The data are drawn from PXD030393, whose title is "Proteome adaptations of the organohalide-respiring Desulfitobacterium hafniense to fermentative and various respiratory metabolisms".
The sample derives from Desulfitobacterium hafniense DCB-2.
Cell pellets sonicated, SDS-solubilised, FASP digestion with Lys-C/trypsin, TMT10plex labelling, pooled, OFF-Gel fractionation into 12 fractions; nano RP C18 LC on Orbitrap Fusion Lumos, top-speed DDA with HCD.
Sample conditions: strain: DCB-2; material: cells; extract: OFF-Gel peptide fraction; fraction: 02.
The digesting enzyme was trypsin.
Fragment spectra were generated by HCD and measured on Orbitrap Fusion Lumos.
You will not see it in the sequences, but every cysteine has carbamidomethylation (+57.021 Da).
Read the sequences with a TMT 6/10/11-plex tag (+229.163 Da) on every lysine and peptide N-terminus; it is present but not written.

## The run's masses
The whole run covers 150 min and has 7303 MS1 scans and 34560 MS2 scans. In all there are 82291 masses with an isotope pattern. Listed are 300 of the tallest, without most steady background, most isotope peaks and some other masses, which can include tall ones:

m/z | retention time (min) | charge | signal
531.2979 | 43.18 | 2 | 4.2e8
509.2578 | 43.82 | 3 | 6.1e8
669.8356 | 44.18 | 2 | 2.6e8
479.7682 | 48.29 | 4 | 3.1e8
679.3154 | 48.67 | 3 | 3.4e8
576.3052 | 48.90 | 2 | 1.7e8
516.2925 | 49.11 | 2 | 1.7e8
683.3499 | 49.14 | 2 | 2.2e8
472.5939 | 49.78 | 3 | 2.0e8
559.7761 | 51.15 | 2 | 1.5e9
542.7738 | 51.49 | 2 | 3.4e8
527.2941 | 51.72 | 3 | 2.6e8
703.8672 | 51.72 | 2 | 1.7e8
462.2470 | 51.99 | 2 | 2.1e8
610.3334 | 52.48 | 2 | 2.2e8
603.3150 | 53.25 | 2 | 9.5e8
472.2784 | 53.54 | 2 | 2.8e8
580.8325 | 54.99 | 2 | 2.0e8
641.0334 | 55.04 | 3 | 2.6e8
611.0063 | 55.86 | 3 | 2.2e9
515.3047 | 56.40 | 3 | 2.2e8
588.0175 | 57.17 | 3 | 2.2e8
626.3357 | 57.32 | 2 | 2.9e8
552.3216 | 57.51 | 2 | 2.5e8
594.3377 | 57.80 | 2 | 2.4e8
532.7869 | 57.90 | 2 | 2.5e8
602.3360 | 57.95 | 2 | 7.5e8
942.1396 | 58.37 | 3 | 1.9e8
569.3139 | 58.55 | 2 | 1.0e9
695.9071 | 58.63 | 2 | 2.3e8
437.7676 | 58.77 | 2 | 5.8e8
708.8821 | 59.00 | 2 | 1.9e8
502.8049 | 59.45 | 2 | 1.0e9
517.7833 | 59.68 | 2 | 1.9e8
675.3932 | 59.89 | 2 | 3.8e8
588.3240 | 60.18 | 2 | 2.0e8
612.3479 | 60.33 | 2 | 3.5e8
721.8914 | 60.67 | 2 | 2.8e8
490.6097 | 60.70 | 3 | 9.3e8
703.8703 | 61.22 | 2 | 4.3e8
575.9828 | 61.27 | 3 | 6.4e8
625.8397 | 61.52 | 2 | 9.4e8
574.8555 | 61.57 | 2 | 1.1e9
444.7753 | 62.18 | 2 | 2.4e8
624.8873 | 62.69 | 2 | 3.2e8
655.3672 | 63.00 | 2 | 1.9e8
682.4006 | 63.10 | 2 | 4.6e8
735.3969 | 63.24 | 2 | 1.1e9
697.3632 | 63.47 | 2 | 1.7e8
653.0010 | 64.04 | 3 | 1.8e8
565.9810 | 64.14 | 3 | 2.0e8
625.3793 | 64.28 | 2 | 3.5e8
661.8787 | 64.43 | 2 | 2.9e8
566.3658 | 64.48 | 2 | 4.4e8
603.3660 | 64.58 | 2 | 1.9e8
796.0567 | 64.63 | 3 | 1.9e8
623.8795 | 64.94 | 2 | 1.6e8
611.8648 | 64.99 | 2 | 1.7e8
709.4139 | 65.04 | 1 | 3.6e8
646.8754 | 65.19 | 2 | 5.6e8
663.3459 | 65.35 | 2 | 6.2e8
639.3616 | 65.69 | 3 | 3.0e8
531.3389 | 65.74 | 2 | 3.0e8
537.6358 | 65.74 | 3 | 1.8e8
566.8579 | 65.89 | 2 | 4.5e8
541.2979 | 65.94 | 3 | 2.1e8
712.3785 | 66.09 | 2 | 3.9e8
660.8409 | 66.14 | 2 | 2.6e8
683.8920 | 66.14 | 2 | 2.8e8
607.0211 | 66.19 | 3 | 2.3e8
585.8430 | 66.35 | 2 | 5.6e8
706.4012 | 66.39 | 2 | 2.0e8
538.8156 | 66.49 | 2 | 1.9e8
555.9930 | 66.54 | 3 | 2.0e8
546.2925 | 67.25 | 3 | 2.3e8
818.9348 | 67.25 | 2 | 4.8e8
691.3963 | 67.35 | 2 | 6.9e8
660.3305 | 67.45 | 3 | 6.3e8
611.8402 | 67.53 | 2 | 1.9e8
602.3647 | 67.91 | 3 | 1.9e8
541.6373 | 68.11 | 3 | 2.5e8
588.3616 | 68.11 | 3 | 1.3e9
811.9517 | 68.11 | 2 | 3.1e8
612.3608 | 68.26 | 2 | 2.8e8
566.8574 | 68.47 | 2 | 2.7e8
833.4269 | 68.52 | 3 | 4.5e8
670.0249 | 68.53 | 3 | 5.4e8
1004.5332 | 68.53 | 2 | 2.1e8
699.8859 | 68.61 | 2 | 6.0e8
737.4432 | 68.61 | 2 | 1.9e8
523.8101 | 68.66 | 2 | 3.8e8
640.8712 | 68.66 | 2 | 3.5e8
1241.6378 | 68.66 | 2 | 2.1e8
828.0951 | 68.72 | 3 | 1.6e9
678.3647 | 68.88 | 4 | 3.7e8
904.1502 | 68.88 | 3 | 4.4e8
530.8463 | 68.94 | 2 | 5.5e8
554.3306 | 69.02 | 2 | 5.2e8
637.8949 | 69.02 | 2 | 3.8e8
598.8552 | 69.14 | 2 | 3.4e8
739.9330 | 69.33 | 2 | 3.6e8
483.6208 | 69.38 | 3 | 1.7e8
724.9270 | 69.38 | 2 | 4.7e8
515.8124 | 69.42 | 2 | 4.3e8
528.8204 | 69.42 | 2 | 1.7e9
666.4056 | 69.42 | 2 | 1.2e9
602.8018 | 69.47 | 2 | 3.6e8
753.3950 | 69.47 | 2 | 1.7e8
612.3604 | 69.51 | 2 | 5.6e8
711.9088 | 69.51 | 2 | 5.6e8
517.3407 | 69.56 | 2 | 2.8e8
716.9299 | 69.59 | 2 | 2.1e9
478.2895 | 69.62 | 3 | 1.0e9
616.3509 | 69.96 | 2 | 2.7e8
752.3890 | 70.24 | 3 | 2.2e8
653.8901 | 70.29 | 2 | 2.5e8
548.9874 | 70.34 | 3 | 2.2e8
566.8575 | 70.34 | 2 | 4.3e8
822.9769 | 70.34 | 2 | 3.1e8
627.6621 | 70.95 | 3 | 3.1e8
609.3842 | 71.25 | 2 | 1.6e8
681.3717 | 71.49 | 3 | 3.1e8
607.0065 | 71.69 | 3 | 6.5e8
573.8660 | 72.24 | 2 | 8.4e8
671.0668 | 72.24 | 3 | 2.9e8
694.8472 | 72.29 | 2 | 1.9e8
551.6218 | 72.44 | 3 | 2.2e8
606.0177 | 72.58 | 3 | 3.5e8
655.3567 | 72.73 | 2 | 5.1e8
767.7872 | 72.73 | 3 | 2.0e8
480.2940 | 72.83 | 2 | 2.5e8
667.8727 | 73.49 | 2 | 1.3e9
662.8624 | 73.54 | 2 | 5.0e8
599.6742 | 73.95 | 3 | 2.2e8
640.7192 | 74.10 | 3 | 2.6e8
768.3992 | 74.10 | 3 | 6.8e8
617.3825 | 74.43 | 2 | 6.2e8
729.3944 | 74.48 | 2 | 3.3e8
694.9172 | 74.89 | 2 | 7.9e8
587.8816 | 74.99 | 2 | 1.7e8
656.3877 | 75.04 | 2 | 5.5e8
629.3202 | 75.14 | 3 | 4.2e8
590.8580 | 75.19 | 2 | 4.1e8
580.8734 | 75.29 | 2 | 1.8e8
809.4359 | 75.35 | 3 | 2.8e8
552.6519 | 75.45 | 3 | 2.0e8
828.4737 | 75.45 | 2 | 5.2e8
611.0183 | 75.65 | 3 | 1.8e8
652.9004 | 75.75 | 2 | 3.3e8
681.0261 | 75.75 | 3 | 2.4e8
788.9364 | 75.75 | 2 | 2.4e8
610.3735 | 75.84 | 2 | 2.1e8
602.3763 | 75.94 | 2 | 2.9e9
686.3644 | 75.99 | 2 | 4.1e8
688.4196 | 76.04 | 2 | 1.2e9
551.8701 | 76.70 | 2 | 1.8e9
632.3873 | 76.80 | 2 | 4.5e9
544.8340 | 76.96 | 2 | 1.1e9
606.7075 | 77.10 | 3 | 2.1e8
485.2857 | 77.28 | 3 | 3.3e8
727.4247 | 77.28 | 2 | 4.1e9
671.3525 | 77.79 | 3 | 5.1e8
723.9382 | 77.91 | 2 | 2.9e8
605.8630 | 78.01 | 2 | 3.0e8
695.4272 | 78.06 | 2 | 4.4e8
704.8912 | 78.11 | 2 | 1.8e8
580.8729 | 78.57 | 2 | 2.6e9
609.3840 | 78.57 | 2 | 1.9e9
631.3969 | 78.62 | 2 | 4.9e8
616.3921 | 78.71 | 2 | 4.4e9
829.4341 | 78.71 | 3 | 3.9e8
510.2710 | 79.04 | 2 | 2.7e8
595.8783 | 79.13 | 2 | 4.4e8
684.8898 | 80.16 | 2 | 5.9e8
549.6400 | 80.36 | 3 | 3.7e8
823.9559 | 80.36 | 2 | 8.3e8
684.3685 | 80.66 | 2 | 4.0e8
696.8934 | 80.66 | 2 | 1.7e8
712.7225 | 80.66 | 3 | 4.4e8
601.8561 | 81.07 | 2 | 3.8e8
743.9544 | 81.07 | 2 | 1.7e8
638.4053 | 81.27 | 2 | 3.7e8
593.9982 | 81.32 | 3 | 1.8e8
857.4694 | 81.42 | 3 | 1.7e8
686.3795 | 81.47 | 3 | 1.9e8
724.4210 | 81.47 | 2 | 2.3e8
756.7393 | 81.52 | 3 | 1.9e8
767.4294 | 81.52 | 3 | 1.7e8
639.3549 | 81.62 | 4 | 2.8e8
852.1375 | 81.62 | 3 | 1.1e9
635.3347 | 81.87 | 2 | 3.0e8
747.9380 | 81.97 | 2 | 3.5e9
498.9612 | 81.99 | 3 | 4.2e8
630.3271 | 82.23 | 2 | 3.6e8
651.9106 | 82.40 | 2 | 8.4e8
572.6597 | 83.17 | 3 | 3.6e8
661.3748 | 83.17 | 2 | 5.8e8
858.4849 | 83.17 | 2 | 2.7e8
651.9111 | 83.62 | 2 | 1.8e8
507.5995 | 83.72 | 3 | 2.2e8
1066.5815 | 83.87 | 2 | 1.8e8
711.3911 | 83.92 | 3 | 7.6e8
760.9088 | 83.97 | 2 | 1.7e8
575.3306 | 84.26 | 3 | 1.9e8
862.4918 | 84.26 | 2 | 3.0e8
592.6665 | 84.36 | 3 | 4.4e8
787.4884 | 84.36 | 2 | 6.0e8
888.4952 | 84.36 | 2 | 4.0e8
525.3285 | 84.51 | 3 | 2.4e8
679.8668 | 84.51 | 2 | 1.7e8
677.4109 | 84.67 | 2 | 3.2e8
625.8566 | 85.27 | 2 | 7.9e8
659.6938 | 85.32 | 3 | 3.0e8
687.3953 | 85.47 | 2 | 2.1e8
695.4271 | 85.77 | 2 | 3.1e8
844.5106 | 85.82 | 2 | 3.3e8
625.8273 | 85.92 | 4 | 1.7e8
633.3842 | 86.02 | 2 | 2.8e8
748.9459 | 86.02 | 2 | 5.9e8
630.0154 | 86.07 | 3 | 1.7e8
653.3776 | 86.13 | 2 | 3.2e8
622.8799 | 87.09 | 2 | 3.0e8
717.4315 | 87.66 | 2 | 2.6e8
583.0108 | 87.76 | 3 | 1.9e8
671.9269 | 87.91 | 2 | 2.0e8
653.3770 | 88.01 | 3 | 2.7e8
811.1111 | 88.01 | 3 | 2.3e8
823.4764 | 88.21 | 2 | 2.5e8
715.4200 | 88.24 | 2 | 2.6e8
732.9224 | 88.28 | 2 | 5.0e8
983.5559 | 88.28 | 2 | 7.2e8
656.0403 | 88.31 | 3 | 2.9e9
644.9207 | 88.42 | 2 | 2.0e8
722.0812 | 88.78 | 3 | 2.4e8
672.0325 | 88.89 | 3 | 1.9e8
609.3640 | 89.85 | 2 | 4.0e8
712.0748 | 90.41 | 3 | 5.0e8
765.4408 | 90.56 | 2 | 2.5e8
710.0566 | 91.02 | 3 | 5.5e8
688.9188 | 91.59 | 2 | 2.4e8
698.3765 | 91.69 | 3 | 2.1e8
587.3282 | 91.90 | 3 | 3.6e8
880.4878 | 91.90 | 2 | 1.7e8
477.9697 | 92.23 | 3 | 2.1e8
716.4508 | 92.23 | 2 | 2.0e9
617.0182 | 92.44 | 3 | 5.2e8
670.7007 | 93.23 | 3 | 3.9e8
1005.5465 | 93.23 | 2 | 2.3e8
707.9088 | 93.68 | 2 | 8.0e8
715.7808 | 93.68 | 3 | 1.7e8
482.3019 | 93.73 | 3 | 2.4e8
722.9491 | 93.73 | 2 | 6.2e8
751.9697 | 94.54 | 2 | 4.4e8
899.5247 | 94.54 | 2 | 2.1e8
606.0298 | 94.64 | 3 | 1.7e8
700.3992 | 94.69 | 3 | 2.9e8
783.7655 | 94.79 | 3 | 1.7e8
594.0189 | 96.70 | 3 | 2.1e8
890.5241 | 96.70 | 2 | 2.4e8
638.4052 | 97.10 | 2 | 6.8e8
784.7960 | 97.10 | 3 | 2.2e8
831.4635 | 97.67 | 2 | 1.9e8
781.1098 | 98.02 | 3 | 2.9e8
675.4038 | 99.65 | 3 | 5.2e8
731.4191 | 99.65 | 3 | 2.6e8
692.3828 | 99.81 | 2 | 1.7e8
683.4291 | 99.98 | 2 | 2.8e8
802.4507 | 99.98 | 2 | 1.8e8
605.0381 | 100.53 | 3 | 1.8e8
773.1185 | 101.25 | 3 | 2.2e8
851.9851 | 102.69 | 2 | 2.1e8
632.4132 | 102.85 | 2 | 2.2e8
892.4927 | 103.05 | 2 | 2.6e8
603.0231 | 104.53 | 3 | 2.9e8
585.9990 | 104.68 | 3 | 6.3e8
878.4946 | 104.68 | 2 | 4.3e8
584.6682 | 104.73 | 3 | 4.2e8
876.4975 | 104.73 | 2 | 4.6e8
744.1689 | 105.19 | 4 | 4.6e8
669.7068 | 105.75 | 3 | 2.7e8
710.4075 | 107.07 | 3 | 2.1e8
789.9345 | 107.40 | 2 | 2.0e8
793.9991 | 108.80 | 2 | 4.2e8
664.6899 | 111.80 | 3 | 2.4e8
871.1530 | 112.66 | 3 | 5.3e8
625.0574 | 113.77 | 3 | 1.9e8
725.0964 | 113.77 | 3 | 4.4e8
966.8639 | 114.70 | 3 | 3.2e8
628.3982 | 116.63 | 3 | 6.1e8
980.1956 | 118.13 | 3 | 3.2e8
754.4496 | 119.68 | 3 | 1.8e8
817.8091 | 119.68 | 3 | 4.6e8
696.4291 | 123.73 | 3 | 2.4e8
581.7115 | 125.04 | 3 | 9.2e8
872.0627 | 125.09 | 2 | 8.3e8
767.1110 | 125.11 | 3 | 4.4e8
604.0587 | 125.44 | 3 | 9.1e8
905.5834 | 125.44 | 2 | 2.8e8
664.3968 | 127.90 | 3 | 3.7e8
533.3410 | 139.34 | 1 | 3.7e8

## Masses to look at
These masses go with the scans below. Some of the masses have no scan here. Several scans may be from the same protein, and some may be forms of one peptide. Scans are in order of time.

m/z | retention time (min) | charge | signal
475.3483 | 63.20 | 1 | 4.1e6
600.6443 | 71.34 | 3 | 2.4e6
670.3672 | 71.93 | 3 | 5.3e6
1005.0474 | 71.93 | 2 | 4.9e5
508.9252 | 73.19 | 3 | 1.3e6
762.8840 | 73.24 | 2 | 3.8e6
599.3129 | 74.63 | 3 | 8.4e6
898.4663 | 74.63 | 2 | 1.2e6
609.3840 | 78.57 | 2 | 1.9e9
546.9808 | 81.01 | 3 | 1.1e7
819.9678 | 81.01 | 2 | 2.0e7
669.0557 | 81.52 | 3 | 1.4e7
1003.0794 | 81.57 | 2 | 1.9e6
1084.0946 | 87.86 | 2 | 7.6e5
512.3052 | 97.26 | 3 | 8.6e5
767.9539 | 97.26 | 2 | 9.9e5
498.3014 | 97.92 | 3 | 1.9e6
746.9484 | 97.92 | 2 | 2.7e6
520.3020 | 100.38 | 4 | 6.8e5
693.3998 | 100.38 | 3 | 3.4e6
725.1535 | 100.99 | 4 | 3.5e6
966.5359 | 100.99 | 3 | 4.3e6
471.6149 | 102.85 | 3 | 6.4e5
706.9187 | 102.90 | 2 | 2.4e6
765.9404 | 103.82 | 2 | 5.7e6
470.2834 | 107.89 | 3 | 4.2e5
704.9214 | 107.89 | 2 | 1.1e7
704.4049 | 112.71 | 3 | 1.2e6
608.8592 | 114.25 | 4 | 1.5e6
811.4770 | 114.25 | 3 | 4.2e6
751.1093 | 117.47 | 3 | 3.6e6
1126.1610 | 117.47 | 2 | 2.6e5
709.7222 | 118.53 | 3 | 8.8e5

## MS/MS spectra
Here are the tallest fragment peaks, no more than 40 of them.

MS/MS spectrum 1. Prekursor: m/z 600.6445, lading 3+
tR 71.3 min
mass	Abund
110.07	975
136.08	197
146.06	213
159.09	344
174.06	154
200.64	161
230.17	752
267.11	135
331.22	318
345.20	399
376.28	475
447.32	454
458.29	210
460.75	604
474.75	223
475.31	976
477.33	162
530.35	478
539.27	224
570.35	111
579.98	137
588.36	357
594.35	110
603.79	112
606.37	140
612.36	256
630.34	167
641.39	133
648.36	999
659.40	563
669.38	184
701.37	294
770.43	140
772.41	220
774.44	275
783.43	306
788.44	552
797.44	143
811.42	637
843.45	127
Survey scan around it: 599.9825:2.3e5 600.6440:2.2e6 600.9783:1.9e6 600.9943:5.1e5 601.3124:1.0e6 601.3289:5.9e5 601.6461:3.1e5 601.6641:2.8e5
Putative peptide: DLW(+3.99)YHEEM(+15.99)AK, 90%
Matched peaks: 648.36: b3; 110.07: immonium H; 230.17: whole tag; 811.42: b4; 659.40: y4-CH4SO; 788.44: y5-CH4SO; 530.35: y3-CH4SO; 376.28: y1; 447.32: y2; 345.20: b1; 159.09: immonium W; 783.43: a4; 539.27: b6++; 474.75: b5++; 458.29: b2; 136.08: immonium Y; 267.11: HE internal; 603.79: b7++; 594.35: y3

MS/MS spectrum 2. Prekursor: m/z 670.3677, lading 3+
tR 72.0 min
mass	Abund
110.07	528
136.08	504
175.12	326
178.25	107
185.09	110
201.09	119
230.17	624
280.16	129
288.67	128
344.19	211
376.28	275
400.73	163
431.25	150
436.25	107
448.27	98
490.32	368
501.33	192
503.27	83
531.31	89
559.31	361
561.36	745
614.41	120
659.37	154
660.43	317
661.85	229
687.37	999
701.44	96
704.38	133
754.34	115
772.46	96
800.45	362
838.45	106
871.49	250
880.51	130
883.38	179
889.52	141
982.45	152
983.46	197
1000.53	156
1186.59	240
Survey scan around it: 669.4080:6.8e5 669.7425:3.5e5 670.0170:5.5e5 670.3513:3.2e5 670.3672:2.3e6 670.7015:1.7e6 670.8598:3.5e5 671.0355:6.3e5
Putative peptide: GSGQQLAEEGYVANK, 99%
Matched peaks: 687.37: b5; 561.36: y3; 230.17: whole tag; 136.08: immonium Y; 490.32: y2; 800.45: b6; 559.31: b4; 660.43: y4; 376.28: y1; 871.49: b7; 1186.59: b10; 1000.53: b8; 659.37: a5; 431.25: b3; 880.51: y6; 201.09: AE internal; 772.46: a6; 531.31: a4

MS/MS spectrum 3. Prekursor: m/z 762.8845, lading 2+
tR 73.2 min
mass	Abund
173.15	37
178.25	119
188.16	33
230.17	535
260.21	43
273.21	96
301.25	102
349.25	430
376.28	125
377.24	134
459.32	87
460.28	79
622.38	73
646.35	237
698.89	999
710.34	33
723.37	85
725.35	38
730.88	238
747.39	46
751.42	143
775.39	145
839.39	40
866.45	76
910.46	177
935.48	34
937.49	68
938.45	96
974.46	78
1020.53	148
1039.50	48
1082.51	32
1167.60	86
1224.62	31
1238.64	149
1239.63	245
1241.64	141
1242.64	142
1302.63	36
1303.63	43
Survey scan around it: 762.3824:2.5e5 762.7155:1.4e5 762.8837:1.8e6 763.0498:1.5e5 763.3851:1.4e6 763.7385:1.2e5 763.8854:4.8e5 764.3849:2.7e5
Putative peptide: FM(+15.99)ADEYM(+15.99)K, 90%
Matched peaks: 230.17: whole tag; 349.25: a1; 377.24: b1; 376.28: y1; 839.39: b5; 710.34: b4

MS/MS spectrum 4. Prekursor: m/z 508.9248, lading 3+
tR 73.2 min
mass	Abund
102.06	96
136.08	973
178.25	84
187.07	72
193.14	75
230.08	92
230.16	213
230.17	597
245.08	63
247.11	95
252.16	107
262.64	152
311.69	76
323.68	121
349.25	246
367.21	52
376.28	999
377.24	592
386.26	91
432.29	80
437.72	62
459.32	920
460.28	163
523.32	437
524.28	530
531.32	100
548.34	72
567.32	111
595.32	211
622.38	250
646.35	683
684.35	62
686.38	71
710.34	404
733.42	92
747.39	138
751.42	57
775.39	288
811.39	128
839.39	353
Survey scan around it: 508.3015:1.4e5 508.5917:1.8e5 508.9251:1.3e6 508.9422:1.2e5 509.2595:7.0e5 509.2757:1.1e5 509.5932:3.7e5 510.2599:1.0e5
The same neutral mass as scan 3, in a different charge state and at about the same time. The peaks in common include scan 3's b1, b4, b5 and y1.
Putative peptide: FM(+15.99)ADEYM(+15.99)K, 99%
Matched peaks: 376.28: y1; 136.08: immonium Y; 459.32: y2-CH4SO; 646.35: b4-CH4SO; 230.17: whole tag; 377.24: b1; 524.28: b2; 523.32: y2; 710.34: b4; 839.39: b5; 775.39: b5-CH4SO; 622.38: y3-CH4SO; 349.25: a1; 595.32: b3; 460.28: b2-CH4SO; 811.39: a5; 567.32: a3; 531.32: b3-CH4SO; 102.06: immonium E; 187.07: AD internal; 686.38: y3; 245.08: DE internal; 751.42: y4-CH4SO

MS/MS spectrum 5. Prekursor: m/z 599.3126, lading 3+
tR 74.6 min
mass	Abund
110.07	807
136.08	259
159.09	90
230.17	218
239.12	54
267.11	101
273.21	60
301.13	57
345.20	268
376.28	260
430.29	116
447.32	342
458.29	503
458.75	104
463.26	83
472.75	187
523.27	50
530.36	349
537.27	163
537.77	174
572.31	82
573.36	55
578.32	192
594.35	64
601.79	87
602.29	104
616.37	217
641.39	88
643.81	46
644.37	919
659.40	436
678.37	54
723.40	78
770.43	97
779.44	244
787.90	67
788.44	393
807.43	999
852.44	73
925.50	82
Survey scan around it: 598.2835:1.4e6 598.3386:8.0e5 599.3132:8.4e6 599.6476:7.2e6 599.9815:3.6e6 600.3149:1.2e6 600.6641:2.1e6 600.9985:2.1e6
Against scan 1, the neutral mass is about 4.00 Da lighter. Recurring here: scan 1's b1, b2, y1, y2 and y3. Shifted by that mass, divided by the ion's charge: that scan's b3 to 644.37, b4 to 807.43, b5++ to 472.75, b6++ to 537.27, b7++ to 601.79.
Putative peptide: DLWYHEEM(+15.99)AK, 99%
Matched peaks: 807.43: b4; 644.37: b3; 110.07: immonium H; 458.29: b2; 659.40: y4-CH4SO; 788.44: y5-CH4SO; 530.36: y3-CH4SO; 447.32: y2; 345.20: b1; 376.28: y1; 136.08: immonium Y; 779.44: a4; 230.17: whole tag; 616.37: a3; 472.75: b5++; 537.77: b6++ M+1; 537.27: b6++; 430.29: a2; 602.29: b7++ M+1; 267.11: HE internal; 159.09: immonium W; 601.79: b7++; 925.50: y6-CH4SO; 723.40: y4; 852.44: y5; 594.35: y3; 301.13: YH internal; 239.12: HE-CO internal

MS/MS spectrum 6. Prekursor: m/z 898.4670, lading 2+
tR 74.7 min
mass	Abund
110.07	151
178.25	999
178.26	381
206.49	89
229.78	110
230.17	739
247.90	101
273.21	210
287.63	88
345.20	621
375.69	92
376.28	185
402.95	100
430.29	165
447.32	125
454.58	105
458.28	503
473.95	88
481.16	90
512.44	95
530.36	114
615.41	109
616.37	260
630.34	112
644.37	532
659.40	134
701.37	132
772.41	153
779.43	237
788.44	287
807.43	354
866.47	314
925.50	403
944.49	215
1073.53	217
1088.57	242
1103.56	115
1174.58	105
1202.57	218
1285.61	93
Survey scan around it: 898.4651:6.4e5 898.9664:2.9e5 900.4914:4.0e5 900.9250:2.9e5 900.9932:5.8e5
Same neutral mass as scan 5, at another charge and at about the same time. The peaks in common include scan 5's b1, b2, b3, b4, y1 and y2.
Putative peptide: DLWYHEEM(+15.99)AK, 99%
Matched peaks: 230.17: whole tag; 345.20: b1; 644.37: b3; 458.28: b2; 925.50: y6-CH4SO; 807.43: b4; 866.47: parent-CH4SO++; 788.44: y5-CH4SO; 616.37: a3; 1088.57: y7-CH4SO; 779.43: a4; 1202.57: b7; 1073.53: b6; 944.49: b5; 376.28: y1; 430.29: a2; 110.07: immonium H; 659.40: y4-CH4SO; 447.32: y2; 530.36: y3-CH4SO; 1174.58: a7; 1285.61: b8-CH4SO

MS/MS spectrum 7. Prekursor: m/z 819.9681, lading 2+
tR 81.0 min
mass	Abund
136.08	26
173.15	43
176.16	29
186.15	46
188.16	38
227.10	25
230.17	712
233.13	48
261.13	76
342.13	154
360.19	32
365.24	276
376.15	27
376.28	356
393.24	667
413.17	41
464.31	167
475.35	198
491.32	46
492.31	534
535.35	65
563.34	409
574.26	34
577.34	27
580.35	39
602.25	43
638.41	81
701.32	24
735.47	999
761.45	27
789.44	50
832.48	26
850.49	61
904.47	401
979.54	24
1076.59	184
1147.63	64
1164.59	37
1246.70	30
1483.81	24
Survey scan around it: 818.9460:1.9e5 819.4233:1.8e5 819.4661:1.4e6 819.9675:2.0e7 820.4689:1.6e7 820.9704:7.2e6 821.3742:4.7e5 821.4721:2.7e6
Putative peptide: YVAPEDPYVK, 99%
Matched peaks: 735.47: y4; 230.17: whole tag; 393.24: b1; 492.31: b2; 563.34: b3; 904.47: b6; 376.28: y1; 365.24: a1; 475.35: y2; 1076.59: y7; 464.31: a2; 342.13: PED internal; 638.41: y3; 261.13: PY internal; 535.35: a3; 1147.63: y8; 850.49: y5; 789.44: b5; 233.13: PY-CO internal; 602.25: PEDPY internal; 413.17: APED internal; 1164.59: b8; 360.19: PYV internal; 1246.70: y9; 376.15: DPY internal; 761.45: a5; 136.08: immonium Y; 832.48: y5-H2O; 227.10: PE internal; 979.54: y6; 701.32: PEDPYV internal

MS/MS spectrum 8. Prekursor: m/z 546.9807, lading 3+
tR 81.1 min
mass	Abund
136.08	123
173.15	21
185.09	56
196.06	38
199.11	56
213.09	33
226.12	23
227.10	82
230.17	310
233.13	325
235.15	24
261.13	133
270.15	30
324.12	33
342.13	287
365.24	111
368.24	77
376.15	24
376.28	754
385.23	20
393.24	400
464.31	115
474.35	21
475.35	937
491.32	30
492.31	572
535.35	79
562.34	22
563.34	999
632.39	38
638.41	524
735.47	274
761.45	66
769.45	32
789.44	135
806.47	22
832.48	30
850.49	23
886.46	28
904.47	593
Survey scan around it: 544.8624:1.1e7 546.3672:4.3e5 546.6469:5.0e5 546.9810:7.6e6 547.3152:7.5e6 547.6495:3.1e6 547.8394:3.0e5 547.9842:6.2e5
The same neutral mass as scan 7, in a different charge state and at about the same time. Shared peaks include that scan's b3, b5, b6, y1, y2, y3, y4 and y5.
Putative peptide: YVAPEDPYVK, 99%
Matched peaks: 563.34: b3; 475.35: y2; 376.28: y1; 904.47: b6; 492.31: b2; 638.41: y3; 393.24: b1; 233.13: PY-CO internal; 230.17: whole tag; 342.13: PED internal; 735.47: y4; 789.44: b5; 261.13: PY internal; 136.08: immonium Y; 464.31: a2; 365.24: a1; 227.10: PE internal; 535.35: a3; 368.24: y4++; 761.45: a5; 185.09: DP-CO internal; 199.11: PE-CO internal; 213.09: DP internal; 324.12: PED-H2O internal; 832.48: y5-H2O; 886.46: b6-H2O; 376.15: DPY internal; 850.49: y5

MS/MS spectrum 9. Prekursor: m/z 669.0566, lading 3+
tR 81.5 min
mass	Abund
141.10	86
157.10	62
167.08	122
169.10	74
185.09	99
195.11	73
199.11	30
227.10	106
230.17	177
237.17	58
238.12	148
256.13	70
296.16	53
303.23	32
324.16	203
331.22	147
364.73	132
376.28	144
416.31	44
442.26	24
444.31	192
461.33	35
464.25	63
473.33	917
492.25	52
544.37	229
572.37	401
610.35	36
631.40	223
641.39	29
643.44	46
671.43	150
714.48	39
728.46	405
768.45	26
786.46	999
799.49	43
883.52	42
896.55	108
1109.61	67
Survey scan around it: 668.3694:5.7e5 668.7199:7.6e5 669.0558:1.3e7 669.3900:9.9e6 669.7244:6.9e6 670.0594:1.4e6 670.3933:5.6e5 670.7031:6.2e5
Putative peptide: TIQVDPPEPAPSAPK, 99%
Matched peaks: 786.46: b5; 473.33: y2; 728.46: y5; 572.37: b3; 544.37: y3; 631.40: y4; 324.16: PPE internal; 444.31: b2; 230.17: whole tag; 671.43: b4; 238.12: APS-H2O internal; 331.22: b1; 376.28: y1; 364.73: y5++; 167.08: PS-H2O internal; 896.55: y7; 227.10: PE internal; 185.09: PS internal; 141.10: PA-CO internal; 169.10: PA internal; 195.11: PP internal; 256.13: APS internal; 1109.61: b8; 157.10: PS-CO internal; 237.17: y2++; 492.25: PPEPA internal; 643.44: a4; 416.31: a2; 799.49: y6; 883.52: b6; 610.35: y10++; 303.23: a1; 199.11: PE-CO internal; 768.45: b5-H2O

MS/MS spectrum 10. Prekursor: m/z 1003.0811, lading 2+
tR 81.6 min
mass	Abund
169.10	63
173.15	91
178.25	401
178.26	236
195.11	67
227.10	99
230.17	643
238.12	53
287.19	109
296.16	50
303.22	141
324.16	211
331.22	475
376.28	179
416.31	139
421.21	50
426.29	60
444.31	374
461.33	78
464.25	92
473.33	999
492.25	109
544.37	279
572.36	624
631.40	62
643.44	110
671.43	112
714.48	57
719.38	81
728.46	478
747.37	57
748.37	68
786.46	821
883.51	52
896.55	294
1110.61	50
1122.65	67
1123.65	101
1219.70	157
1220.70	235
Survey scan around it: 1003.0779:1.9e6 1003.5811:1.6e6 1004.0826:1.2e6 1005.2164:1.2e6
Same neutral mass as scan 9, at another charge and at about the same time. The peaks in common include scan 9's b5, b6, y1, y2, y3, y4, y5 and y7.
Putative peptide: TIQVDPPEPAPSAPK, 99%
Matched peaks: 473.33: y2; 786.46: b5; 230.17: whole tag; 572.36: b3; 728.46: y5; 331.22: b1; 444.31: b2; 896.55: y7; 544.37: y3; 1220.70: y10 M+1; 324.16: PPE internal; 376.28: y1; 1219.70: y10; 303.22: a1; 416.31: a2; 671.43: b4; 643.44: a4; 492.25: PPEPA internal; 227.10: PE internal; 195.11: PP internal; 1122.65: y9; 169.10: PA internal; 631.40: y4; 426.29: b2-H2O; 883.51: b6; 421.21: PPEP internal

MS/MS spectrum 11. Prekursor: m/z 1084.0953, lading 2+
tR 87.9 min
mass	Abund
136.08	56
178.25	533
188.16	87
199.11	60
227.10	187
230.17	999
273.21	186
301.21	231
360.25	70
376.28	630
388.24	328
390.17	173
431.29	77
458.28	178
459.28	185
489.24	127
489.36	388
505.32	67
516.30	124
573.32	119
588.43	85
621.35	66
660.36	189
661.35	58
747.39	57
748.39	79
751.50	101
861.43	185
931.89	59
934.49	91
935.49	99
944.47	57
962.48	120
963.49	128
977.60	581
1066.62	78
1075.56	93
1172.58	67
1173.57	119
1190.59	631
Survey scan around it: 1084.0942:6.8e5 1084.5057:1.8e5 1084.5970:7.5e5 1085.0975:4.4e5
Putative peptide: ASAGGSSNTLDPEYVIK, 99%
Matched peaks: 230.17: whole tag; 1190.59: b11; 376.28: y1; 977.60: y6; 489.36: y2; 388.24: b2; 301.21: b1; 660.36: b6; 227.10: PE internal; 273.21: a1; 861.43: b8; 459.28: b3; 390.17: PEY internal; 963.49: b9 M+1; 489.24: PEYV internal; 516.30: b4; 962.48: b9; 573.32: b5; 1173.57: b11-NH3; 751.50: y4; 935.49: a9 M+1; 1075.56: b10; 934.49: a9; 588.43: y3; 431.29: a3; 360.25: a2; 1172.58: b11-H2O; 199.11: PE-CO internal; 747.39: b7; 944.47: b9-H2O; 136.08: immonium Y

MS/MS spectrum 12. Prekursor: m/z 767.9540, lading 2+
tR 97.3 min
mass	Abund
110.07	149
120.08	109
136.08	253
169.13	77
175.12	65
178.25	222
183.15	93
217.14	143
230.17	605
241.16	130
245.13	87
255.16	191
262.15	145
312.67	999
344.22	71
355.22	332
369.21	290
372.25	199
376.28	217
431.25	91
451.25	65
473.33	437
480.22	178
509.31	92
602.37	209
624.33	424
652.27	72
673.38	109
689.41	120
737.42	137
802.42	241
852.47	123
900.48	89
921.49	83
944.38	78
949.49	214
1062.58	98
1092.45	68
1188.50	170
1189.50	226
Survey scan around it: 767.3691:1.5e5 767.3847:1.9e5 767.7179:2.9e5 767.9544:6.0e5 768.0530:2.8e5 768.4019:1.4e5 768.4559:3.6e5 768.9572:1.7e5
Putative peptide: NSLEEFIPK, 99%
Matched peaks: 230.17: whole tag; 473.33: y2; 802.42: b5; 376.28: y1; 949.49: b6; 673.38: b4; 120.08: immonium F; 1062.58: b7; 431.25: b2; 921.49: a6; 344.22: b1

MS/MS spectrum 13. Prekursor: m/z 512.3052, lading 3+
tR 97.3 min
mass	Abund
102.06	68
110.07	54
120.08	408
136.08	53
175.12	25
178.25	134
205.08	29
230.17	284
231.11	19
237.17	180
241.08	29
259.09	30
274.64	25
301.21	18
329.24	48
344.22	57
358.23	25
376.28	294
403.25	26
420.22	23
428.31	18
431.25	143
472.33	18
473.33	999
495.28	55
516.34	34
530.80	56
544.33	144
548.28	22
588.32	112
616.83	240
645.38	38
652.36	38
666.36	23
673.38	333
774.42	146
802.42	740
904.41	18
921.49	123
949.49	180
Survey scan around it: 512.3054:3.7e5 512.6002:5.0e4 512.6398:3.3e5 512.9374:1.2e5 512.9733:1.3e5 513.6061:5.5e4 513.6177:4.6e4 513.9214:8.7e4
The same neutral mass as scan 12, in a different charge state and at about the same time. Recurring here: that scan's b1, b2, b4, b5, b6, y1 and y2.
Putative peptide: NSLEEFIPK, 99%
Matched peaks: 473.33: y2; 802.42: b5; 120.08: immonium F; 673.38: b4; 376.28: y1; 230.17: whole tag; 237.17: y2++; 949.49: b6; 774.42: a5; 544.33: b3; 431.25: b2; 921.49: a6; 102.06: immonium E; 344.22: b1; 645.38: a4; 516.34: a3; 259.09: EE internal; 241.08: EE-H2O internal; 403.25: a2

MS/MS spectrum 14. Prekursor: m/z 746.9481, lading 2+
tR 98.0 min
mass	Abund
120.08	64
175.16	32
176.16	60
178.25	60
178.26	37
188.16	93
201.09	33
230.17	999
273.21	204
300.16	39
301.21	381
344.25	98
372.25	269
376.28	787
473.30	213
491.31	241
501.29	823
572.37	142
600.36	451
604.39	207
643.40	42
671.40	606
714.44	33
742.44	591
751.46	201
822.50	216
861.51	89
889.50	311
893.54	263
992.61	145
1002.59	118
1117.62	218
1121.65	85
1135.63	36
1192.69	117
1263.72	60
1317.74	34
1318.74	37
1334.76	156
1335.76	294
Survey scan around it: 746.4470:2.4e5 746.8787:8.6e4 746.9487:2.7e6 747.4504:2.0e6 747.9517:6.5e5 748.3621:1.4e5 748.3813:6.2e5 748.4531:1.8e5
Putative peptide: AAEVAAFIDK, 99%
Matched peaks: 230.17: whole tag; 501.29: b3; 376.28: y1; 671.40: b5; 742.44: b6; 600.36: b4; 301.21: b1; 889.50: b7; 372.25: b2; 893.54: y6; 491.31: y2; 1117.62: b9; 822.50: y5; 473.30: a3; 604.39: y3; 273.21: a1; 751.46: y4; 992.61: y7; 572.37: a4; 1002.59: b8; 1192.69: y9; 344.25: a2; 861.51: a7; 1121.65: y8; 120.08: immonium F; 643.40: a5; 300.16: AEV internal; 201.09: AE internal; 714.44: a6

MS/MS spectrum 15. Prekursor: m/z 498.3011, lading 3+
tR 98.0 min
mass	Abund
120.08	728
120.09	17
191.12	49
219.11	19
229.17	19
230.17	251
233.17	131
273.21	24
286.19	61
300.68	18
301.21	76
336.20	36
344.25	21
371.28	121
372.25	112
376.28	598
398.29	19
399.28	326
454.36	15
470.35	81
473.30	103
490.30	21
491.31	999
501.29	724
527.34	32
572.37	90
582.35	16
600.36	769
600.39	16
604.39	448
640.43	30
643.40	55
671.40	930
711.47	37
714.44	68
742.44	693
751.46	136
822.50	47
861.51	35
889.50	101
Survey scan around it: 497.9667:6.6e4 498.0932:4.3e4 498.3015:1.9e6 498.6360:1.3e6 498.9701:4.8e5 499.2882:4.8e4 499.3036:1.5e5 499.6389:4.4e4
The same neutral mass as scan 14, at another charge and at about the same time. The peaks in common include that scan's b5, b6, b7, y1, y2, y3, y4 and y5.
Putative peptide: AAEVAAFIDK, 99%
Matched peaks: 491.31: y2; 671.40: b5; 600.36: b4; 120.08: immonium F; 501.29: b3; 742.44: b6; 376.28: y1; 604.39: y3; 230.17: whole tag; 751.46: y4; 372.25: b2; 473.30: a3; 889.50: b7; 572.37: a4; 301.21: b1; 714.44: a6; 643.40: a5; 191.12: AF-CO internal; 822.50: y5; 861.51: a7; 273.21: a1; 344.25: a2; 219.11: AF internal; 582.35: b4-H2O

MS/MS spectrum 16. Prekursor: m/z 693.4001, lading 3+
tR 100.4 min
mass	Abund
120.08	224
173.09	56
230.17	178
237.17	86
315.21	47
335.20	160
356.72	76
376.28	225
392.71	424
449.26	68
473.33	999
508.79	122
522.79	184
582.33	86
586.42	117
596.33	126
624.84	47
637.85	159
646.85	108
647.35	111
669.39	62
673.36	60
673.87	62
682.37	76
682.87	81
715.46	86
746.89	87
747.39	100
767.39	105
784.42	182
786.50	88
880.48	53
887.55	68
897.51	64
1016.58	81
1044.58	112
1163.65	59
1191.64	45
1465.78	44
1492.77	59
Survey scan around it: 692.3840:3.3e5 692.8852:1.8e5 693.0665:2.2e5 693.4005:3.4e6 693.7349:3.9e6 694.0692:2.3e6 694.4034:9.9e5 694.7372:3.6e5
Putative peptide: ARPDDIFFTAELPK, 99%
Matched peaks: 473.33: y2; 392.71: b5++; 376.28: y1; 120.08: immonium F; 522.79: b7++; 784.42: b5; 230.17: whole tag; 335.20: b4++; 637.85: b9-H2O++; 596.33: b8++; 586.42: y3; 1044.58: b7; 647.35: b9++ M+1; 646.85: b9++; 767.39: b5-NH3; 747.39: b11++ M+1; 786.50: y5; 746.89: b11++; 237.17: y2++; 715.46: y4; 1016.58: a7; 682.87: b10++ M+1; 682.37: b10++; 449.26: b6++; 887.55: y6; 897.51: b6; 669.39: b4; 673.87: b10-H2O++ M+1; 673.36: b10-H2O++; 1492.77: b11; 1163.65: a8; 173.09: TA internal; 880.48: b6-NH3; 1191.64: b8

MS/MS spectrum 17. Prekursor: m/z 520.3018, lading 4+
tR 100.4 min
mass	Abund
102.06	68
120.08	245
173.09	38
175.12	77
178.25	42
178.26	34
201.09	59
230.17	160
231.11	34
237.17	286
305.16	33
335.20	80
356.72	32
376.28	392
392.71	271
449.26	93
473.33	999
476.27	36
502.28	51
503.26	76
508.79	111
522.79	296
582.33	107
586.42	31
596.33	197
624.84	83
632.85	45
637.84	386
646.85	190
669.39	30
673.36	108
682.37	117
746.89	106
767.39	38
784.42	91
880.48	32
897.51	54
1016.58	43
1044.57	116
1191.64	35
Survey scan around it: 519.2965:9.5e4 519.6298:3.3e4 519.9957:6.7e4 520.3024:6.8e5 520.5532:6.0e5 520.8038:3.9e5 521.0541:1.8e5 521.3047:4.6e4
The same neutral mass as scan 16, at another charge and at about the same time. The peaks in common include that scan's b8++, b9++, b10++, b11++, y1, y2, y2++ and y3.
Putative peptide: ARPDDIFFTAELPK, 99%
Matched peaks: 473.33: y2; 376.28: y1; 637.84: b9-H2O++; 522.79: b7++; 237.17: y2++; 392.71: b5++; 120.08: immonium F; 596.33: b8++; 646.85: b9++; 230.17: whole tag; 682.37: b10++; 1044.57: b7; 673.36: b10-H2O++; 746.89: b11++; 449.26: b6++; 784.42: b5; 335.20: b4++; 102.06: immonium E; 201.09: AE internal; 897.51: b6; 1016.58: a7; 767.39: b5-NH3; 173.09: TA internal; 1191.64: b8; 880.48: b6-NH3; 586.42: y3; 669.39: b4

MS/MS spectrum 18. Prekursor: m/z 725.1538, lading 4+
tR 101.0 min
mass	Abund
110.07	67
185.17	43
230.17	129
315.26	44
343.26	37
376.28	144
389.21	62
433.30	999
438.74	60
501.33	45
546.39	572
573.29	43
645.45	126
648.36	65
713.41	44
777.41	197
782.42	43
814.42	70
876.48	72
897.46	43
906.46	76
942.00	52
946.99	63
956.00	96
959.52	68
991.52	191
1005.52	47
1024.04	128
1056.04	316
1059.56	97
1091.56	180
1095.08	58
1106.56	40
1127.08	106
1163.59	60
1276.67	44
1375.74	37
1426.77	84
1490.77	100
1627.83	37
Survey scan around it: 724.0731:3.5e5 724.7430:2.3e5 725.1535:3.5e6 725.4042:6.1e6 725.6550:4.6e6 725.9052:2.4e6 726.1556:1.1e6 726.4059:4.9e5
Putative peptide: IGTM(+15.99)EVESALVDHPSVAEAAVIGK, 99%
Matched peaks: 433.30: y2; 546.39: y3; 1056.04: b18++; 777.41: b5; 991.52: b17++; 1091.56: b19++; 376.28: y1; 230.17: whole tag; 645.45: y4; 1127.08: b20++; 1490.77: b12; 956.00: b16++; 1426.77: b12-CH4SO; 906.46: b15++; 876.48: b6; 814.42: b13++; 110.07: immonium H; 648.36: b4; 946.99: b16-H2O++; 1163.59: b9; 1005.52: b7; 501.33: b3; 713.41: b5-CH4SO; 315.26: a1; 1276.67: b10; 897.46: b15-H2O++; 343.26: b1; 1627.83: b13; 1375.74: b11

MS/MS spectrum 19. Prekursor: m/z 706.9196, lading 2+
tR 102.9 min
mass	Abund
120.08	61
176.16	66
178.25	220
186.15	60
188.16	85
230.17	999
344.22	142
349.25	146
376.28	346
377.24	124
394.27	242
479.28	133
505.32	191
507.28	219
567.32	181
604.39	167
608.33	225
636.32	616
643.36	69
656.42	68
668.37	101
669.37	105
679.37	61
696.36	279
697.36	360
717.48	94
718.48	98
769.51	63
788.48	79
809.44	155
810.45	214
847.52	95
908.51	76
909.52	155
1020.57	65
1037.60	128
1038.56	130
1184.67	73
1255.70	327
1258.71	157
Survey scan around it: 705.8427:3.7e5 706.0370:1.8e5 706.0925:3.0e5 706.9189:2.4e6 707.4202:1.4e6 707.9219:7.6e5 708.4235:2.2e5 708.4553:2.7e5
Putative peptide: FW(+3.99)EIVEK, 90%
Matched peaks: 230.17: whole tag; 376.28: y1; 696.36: b3; 505.32: y2; 567.32: b2; 604.39: y3; 809.44: b4; 349.25: a1; 377.24: b1; 668.37: a3; 717.48: y4; 908.51: b5; 120.08: immonium F

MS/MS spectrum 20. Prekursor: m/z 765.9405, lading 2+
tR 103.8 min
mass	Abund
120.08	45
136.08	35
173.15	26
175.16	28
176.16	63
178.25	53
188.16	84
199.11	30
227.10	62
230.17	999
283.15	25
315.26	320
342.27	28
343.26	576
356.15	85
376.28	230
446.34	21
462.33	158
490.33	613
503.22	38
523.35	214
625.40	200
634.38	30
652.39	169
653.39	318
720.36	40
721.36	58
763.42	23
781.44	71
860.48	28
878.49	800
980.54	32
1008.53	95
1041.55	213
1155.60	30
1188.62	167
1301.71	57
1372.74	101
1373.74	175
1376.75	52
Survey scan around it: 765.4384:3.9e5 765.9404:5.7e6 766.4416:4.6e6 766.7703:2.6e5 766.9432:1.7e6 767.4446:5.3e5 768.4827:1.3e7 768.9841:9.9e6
Putative peptide: LFYPEEFK, 99%
Matched peaks: 230.17: whole tag; 878.49: y5; 490.33: b2; 343.26: b1; 315.26: a1; 653.39: b3; 376.28: y1; 523.35: y2; 1041.55: y6; 625.40: a3; 652.39: y3; 1188.62: y7; 462.33: a2; 1008.53: b6; 356.15: PEE internal; 781.44: y4; 227.10: PE internal; 120.08: immonium F; 503.22: PEEF internal; 136.08: immonium Y; 980.54: a6; 199.11: PE-CO internal; 634.38: y3-H2O; 1155.60: b7; 860.48: y5-H2O; 763.42: y4-H2O

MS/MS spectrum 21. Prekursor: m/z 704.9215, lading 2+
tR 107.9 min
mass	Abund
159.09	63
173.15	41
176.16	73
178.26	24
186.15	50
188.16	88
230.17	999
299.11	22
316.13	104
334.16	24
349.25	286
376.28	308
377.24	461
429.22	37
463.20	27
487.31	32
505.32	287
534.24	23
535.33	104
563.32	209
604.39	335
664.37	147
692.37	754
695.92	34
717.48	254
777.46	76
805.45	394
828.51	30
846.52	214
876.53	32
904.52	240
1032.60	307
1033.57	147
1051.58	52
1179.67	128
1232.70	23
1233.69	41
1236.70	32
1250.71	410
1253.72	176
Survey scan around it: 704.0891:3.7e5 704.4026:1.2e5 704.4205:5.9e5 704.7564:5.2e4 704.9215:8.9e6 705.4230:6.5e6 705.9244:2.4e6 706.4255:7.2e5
Relative to scan 19, the neutral mass is about 4.00 Da lighter. The peaks in common include that scan's b1, y1, y2, y3 and y4. Shifted by that mass: that scan's b2 to 563.32, b3 to 692.37, b4 to 805.45, b5 to 904.52.
Putative peptide: FWEIVEK, 99%
Matched peaks: 230.17: whole tag; 692.37: b3; 377.24: b1; 805.45: b4; 604.39: y3; 376.28: y1; 1032.60: y6; 505.32: y2; 349.25: a1; 717.48: y4; 904.52: b5; 846.52: y5; 563.32: b2; 664.37: a3; 1033.57: b6; 535.33: a2; 316.13: WE internal; 777.46: a4; 159.09: immonium W; 429.22: WEI internal; 695.92: parent-H2O++; 876.53: a5; 487.31: y2-H2O; 828.51: y5-H2O

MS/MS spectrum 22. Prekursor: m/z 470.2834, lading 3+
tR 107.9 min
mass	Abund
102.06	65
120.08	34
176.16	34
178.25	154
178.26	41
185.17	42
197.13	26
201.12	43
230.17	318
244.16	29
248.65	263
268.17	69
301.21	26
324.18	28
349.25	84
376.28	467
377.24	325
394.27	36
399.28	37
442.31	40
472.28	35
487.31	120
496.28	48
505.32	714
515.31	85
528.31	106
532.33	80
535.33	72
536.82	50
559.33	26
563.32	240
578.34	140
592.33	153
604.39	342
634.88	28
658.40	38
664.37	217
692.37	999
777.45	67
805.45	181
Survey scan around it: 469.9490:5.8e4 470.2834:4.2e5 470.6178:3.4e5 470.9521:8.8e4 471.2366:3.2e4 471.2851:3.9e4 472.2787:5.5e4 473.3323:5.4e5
The same neutral mass as scan 21, in a different charge state and at about the same time. Shared peaks include scan 21's b1, b2, b3, b4, y1, y2 and y3.
Putative peptide: FWEIVEK, 99%
Matched peaks: 692.37: b3; 505.32: y2; 376.28: y1; 604.39: y3; 377.24: b1; 230.17: whole tag; 563.32: b2; 664.37: a3; 805.45: b4; 487.31: y2-H2O; 349.25: a1; 535.33: a2; 777.45: a4; 102.06: immonium E; 120.08: immonium F; 244.16: y2-H2O++

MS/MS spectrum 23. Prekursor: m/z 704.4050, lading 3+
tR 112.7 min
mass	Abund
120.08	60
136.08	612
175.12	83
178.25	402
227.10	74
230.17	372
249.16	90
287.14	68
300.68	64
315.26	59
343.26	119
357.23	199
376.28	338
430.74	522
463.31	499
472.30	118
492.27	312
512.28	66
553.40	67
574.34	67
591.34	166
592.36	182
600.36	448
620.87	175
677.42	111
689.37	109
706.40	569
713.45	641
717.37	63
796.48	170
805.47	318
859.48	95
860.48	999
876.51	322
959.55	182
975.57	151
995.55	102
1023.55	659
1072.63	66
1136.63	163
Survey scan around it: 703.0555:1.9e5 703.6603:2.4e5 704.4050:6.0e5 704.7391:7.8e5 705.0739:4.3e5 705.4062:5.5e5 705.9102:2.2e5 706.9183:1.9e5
Putative peptide: LEQLM(+15.99)YLVAVNESK, 99%
Matched peaks: 860.48: b5; 1023.55: b6; 713.45: b4; 136.08: immonium Y; 706.40: y4; 463.31: y2; 600.36: b3; 230.17: whole tag; 376.28: y1; 876.51: y6; 805.47: y5; 592.36: y3; 959.55: b6-CH4SO; 796.48: b5-CH4SO; 1136.63: b7; 975.57: y7; 343.26: b1; 472.30: b2; 689.37: y4-NH3; 995.55: a6; 859.48: y6-NH3; 574.34: y3-H2O; 1072.63: b7-CH4SO; 315.26: a1

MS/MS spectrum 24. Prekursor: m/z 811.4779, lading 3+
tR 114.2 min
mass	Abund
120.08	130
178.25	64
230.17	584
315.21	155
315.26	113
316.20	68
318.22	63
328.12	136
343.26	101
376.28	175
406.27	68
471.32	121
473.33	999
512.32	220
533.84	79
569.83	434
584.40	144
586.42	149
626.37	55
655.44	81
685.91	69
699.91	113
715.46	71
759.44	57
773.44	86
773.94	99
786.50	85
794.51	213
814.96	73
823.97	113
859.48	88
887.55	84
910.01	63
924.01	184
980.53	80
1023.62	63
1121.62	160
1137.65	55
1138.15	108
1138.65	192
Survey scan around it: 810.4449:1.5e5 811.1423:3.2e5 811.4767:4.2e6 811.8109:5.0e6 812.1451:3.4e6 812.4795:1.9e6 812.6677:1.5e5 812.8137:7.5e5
Compared with scan 16, this peptide measures about 354.23 Da heavier. Shared peaks include that scan's y1, y2, y3, y4, y5 and y6. Shifted by that mass, divided by the ion's charge: that scan's b4 to 1023.62 (b8 here), b4++ to 512.32 (b8++ here), b5 to 1138.65 (b9 here), b5++ to 569.83 (b9++ here), b6++ to 626.37 (b10++ here).
Putative peptide: IGALARPDDIFFTAELPK, 99%
Matched peaks: 473.33: y2; 230.17: whole tag; 569.83: b9++; 512.32: b8++; 794.51: b6-NH3; 1138.65: b9; 924.01: b15++; 376.28: y1; 1121.62: b9-NH3; 586.42: y3; 584.40: b4; 328.12: PDD internal; 120.08: immonium F; 471.32: b3; 315.26: a1; 823.97: b13++; 699.91: b11++; 343.26: b1; 773.94: b12++ M+1; 859.48: b14++; 773.44: b12++; 786.50: y5; 887.55: y6; 655.44: b5; 814.96: b13-H2O++; 715.46: y4; 406.27: b6++; 1023.62: b8; 626.37: b10++

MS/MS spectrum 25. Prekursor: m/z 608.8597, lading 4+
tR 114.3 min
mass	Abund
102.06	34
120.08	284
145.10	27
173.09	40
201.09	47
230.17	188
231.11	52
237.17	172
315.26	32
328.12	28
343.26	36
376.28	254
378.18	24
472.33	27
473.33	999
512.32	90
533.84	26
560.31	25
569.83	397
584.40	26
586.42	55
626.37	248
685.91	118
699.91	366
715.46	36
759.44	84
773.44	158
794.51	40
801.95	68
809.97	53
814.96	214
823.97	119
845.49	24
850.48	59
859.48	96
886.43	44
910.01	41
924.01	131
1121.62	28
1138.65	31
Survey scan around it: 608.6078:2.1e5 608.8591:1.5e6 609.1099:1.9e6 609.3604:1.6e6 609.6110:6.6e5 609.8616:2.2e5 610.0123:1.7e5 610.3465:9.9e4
The same neutral mass as scan 24, in a different charge state and at about the same time. Recurring here: that scan's b12++, b13++, b14++, b15++, y1, y2, y3 and y4.
Putative peptide: IGALARPDDIFFTAELPK, 99%
Matched peaks: 473.33: y2; 569.83: b9++; 699.91: b11++; 120.08: immonium F; 376.28: y1; 626.37: b10++; 814.96: b13-H2O++; 230.17: whole tag; 237.17: y2++; 773.44: b12++; 924.01: b15++; 823.97: b13++; 859.48: b14++; 512.32: b8++; 850.48: b14-H2O++; 586.42: y3; 201.09: AE internal; 173.09: TA internal; 794.51: b6-NH3; 715.46: y4; 343.26: b1; 102.06: immonium E; 315.26: a1; 1138.65: b9; 328.12: PDD internal; 1121.62: b9-NH3; 145.10: TA-CO internal; 584.40: b4

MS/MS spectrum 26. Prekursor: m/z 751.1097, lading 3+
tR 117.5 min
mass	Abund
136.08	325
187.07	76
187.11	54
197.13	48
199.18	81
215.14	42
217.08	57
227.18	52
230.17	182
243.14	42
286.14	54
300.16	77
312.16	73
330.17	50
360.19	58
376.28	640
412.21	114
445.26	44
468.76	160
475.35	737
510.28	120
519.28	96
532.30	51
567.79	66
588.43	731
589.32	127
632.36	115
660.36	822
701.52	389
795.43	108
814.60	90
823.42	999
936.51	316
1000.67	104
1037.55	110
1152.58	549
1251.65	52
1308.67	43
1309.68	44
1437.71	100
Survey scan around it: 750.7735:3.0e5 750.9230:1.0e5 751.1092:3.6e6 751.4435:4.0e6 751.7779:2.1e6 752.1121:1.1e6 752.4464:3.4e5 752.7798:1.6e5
Putative peptide: TNSGAYLTDVGELIIVK, 99%
Matched peaks: 823.42: b6; 660.36: b5; 475.35: y2; 588.43: y3; 376.28: y1; 1152.58: b9; 701.52: y4; 136.08: immonium Y; 936.51: b7; 230.17: whole tag; 589.32: b4; 632.36: a5; 1037.55: b8; 795.43: a6; 1000.67: y7; 1437.71: b12; 814.60: y5; 199.18: LI-CO internal; 300.16: GEL internal; 187.07: GE internal; 312.16: LTD-H2O internal; 217.08: TD internal; 286.14: VGE internal; 227.18: LI internal; 1251.65: b10; 532.30: b3; 330.17: LTD internal; 197.13: LT-H2O internal; 1309.68: b11 M+1; 445.26: b2; 1308.67: b11; 215.14: LT internal; 243.14: EL internal

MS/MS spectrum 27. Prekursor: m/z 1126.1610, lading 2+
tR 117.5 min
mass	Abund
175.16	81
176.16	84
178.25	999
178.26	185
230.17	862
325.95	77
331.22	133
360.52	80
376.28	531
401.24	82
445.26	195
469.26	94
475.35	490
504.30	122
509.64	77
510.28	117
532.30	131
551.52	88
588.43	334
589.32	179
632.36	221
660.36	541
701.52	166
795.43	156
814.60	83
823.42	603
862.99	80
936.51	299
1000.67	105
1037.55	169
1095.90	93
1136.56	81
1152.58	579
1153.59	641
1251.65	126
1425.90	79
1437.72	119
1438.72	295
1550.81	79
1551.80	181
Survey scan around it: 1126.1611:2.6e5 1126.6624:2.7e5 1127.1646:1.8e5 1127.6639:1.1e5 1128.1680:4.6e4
Same neutral mass as scan 26, at another charge and at about the same time. The peaks in common include scan 26's b10, b12, y1, y2, y3, y4, y5 and y7.
Putative peptide: TNSGAYLTDVGELIIVK, 99%
Matched peaks: 230.17: whole tag; 1153.59: b9 M+1; 823.42: b6; 1152.58: b9; 660.36: b5; 376.28: y1; 475.35: y2; 588.43: y3; 936.51: b7; 632.36: a5; 445.26: b2; 589.32: b4; 1037.55: b8; 701.52: y4; 795.43: a6; 331.22: b1; 532.30: b3; 1251.65: b10; 504.30: a3; 1437.72: b12; 1000.67: y7; 814.60: y5; 1550.81: b13

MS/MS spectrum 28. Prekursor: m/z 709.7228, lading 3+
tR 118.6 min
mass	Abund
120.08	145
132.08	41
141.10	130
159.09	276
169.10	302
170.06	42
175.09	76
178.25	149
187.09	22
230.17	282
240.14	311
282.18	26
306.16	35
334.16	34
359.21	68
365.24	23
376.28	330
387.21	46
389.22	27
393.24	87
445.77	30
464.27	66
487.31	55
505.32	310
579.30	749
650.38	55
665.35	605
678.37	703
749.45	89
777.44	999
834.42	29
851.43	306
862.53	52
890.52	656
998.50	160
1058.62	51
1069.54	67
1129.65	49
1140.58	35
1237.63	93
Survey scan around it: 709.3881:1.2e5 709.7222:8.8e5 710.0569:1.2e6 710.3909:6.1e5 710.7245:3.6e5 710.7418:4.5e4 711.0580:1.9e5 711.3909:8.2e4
Putative peptide: YADVVLPAAFWCEK, 99%
Matched peaks: 777.44: b5; 579.30: b3; 678.37: b4; 890.52: b6; 665.35: y3; 376.28: y1; 240.14: PAA internal; 505.32: y2; 851.43: y4; 169.10: PA internal; 230.17: whole tag; 159.09: immonium W; 998.50: y5; 120.08: immonium F; 141.10: PA-CO internal; 1237.63: y8; 749.45: a5; 393.24: b1; 1069.54: y6; 464.27: b2; 487.31: y2-H2O; 650.38: a4; 862.53: a6; 1058.62: b8; 1129.65: b9; 387.21: PAAF internal; 306.16: FW-CO internal; 1140.58: y7; 334.16: FW internal; 282.18: LPA internal; 365.24: a1

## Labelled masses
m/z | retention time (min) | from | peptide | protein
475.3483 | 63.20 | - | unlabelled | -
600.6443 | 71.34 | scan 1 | DLW(+3.99)YHEEM(+15.99)AK | acsA
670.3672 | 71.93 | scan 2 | GSGQQLAEEGYVANK | napA
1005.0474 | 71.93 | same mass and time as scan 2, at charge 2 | GSGQQLAEEGYVANK | napA
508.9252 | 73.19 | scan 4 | FM(+15.99)ADEYM(+15.99)K | Transcriptional regulator, LysR family (B8G0G9)
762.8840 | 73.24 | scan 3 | FM(+15.99)ADEYM(+15.99)K | Transcriptional regulator, LysR family (B8G0G9)
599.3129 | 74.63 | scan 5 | DLWYHEEM(+15.99)AK | acsA
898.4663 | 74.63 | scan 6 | DLWYHEEM(+15.99)AK | acsA
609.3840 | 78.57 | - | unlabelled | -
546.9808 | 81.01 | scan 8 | YVAPEDPYVK | napA
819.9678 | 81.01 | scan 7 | YVAPEDPYVK | napA
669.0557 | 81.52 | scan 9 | TIQVDPPEPAPSAPK | napA
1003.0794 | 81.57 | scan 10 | TIQVDPPEPAPSAPK | napA
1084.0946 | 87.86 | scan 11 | ASAGGSSNTLDPEYVIK | FMN-binding domain protein (B8FXY9)
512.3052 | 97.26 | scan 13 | NSLEEFIPK | Transcriptional regulator, CdaR (B8G125)
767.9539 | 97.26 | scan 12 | NSLEEFIPK | Transcriptional regulator, CdaR (B8G125)
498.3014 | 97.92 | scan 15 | AAEVAAFIDK | FMN-binding domain protein (B8FXY9)
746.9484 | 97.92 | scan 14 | AAEVAAFIDK | FMN-binding domain protein (B8FXY9)
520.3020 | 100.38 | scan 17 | ARPDDIFFTAELPK | acsA
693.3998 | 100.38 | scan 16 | ARPDDIFFTAELPK | acsA
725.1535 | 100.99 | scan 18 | IGTM(+15.99)EVESALVDHPSVAEAAVIGK | acsA
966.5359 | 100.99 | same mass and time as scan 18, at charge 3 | IGTM(+15.99)EVESALVDHPSVAEAAVIGK | acsA
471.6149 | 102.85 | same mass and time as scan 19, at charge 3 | FW(+3.99)EIVEK | acsA
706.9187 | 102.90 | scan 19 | FW(+3.99)EIVEK | acsA
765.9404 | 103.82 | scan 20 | LFYPEEFK | FMN-binding domain protein (B8FXY9)
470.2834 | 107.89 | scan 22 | FWEIVEK | acsA
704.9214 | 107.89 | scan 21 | FWEIVEK | acsA
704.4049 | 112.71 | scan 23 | LEQLM(+15.99)YLVAVNESK | Transcriptional regulator, LysR family (B8G0G9)
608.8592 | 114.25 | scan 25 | IGALARPDDIFFTAELPK | acsA
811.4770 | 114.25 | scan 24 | IGALARPDDIFFTAELPK | acsA
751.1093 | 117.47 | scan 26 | TNSGAYLTDVGELIIVK | Transcriptional regulator, LysR family (B8G0G9)
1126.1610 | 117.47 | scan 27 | TNSGAYLTDVGELIIVK | Transcriptional regulator, LysR family (B8G0G9)
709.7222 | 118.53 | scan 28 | YADVVLPAAFWCEK | napA

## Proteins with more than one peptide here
- Scans 1, 5, 6, 16, 17, 18, 19, 21, 22, 24 and 25: 5 peptides of Acetyl-coenzyme A synthetase (acsA, B8FTY5). These scans cover residues 232-241, 340-346, 525-548 and 585-602 of its 643 residues.
- Scans 2, 7, 8, 9, 10 and 28: 4 peptides of Nitrate reductase (napA, B8G227). These scans cover residues 29-43, 149-163, 493-506 and 602-611 of its 758 residues.
- Scans 3, 4, 23, 26 and 27: 3 peptides of Transcriptional regulator, LysR family (Dhaf_4911, B8G0G9). These scans cover residues 3-16, 51-67 and 245-252 of its 303 residues.
- Scans 11, 14, 15 and 20: 3 peptides of FMN-binding domain protein (Dhaf_0025, B8FXY9). These scans cover residues 317-326, 387-403 and 473-480 of its 517 residues.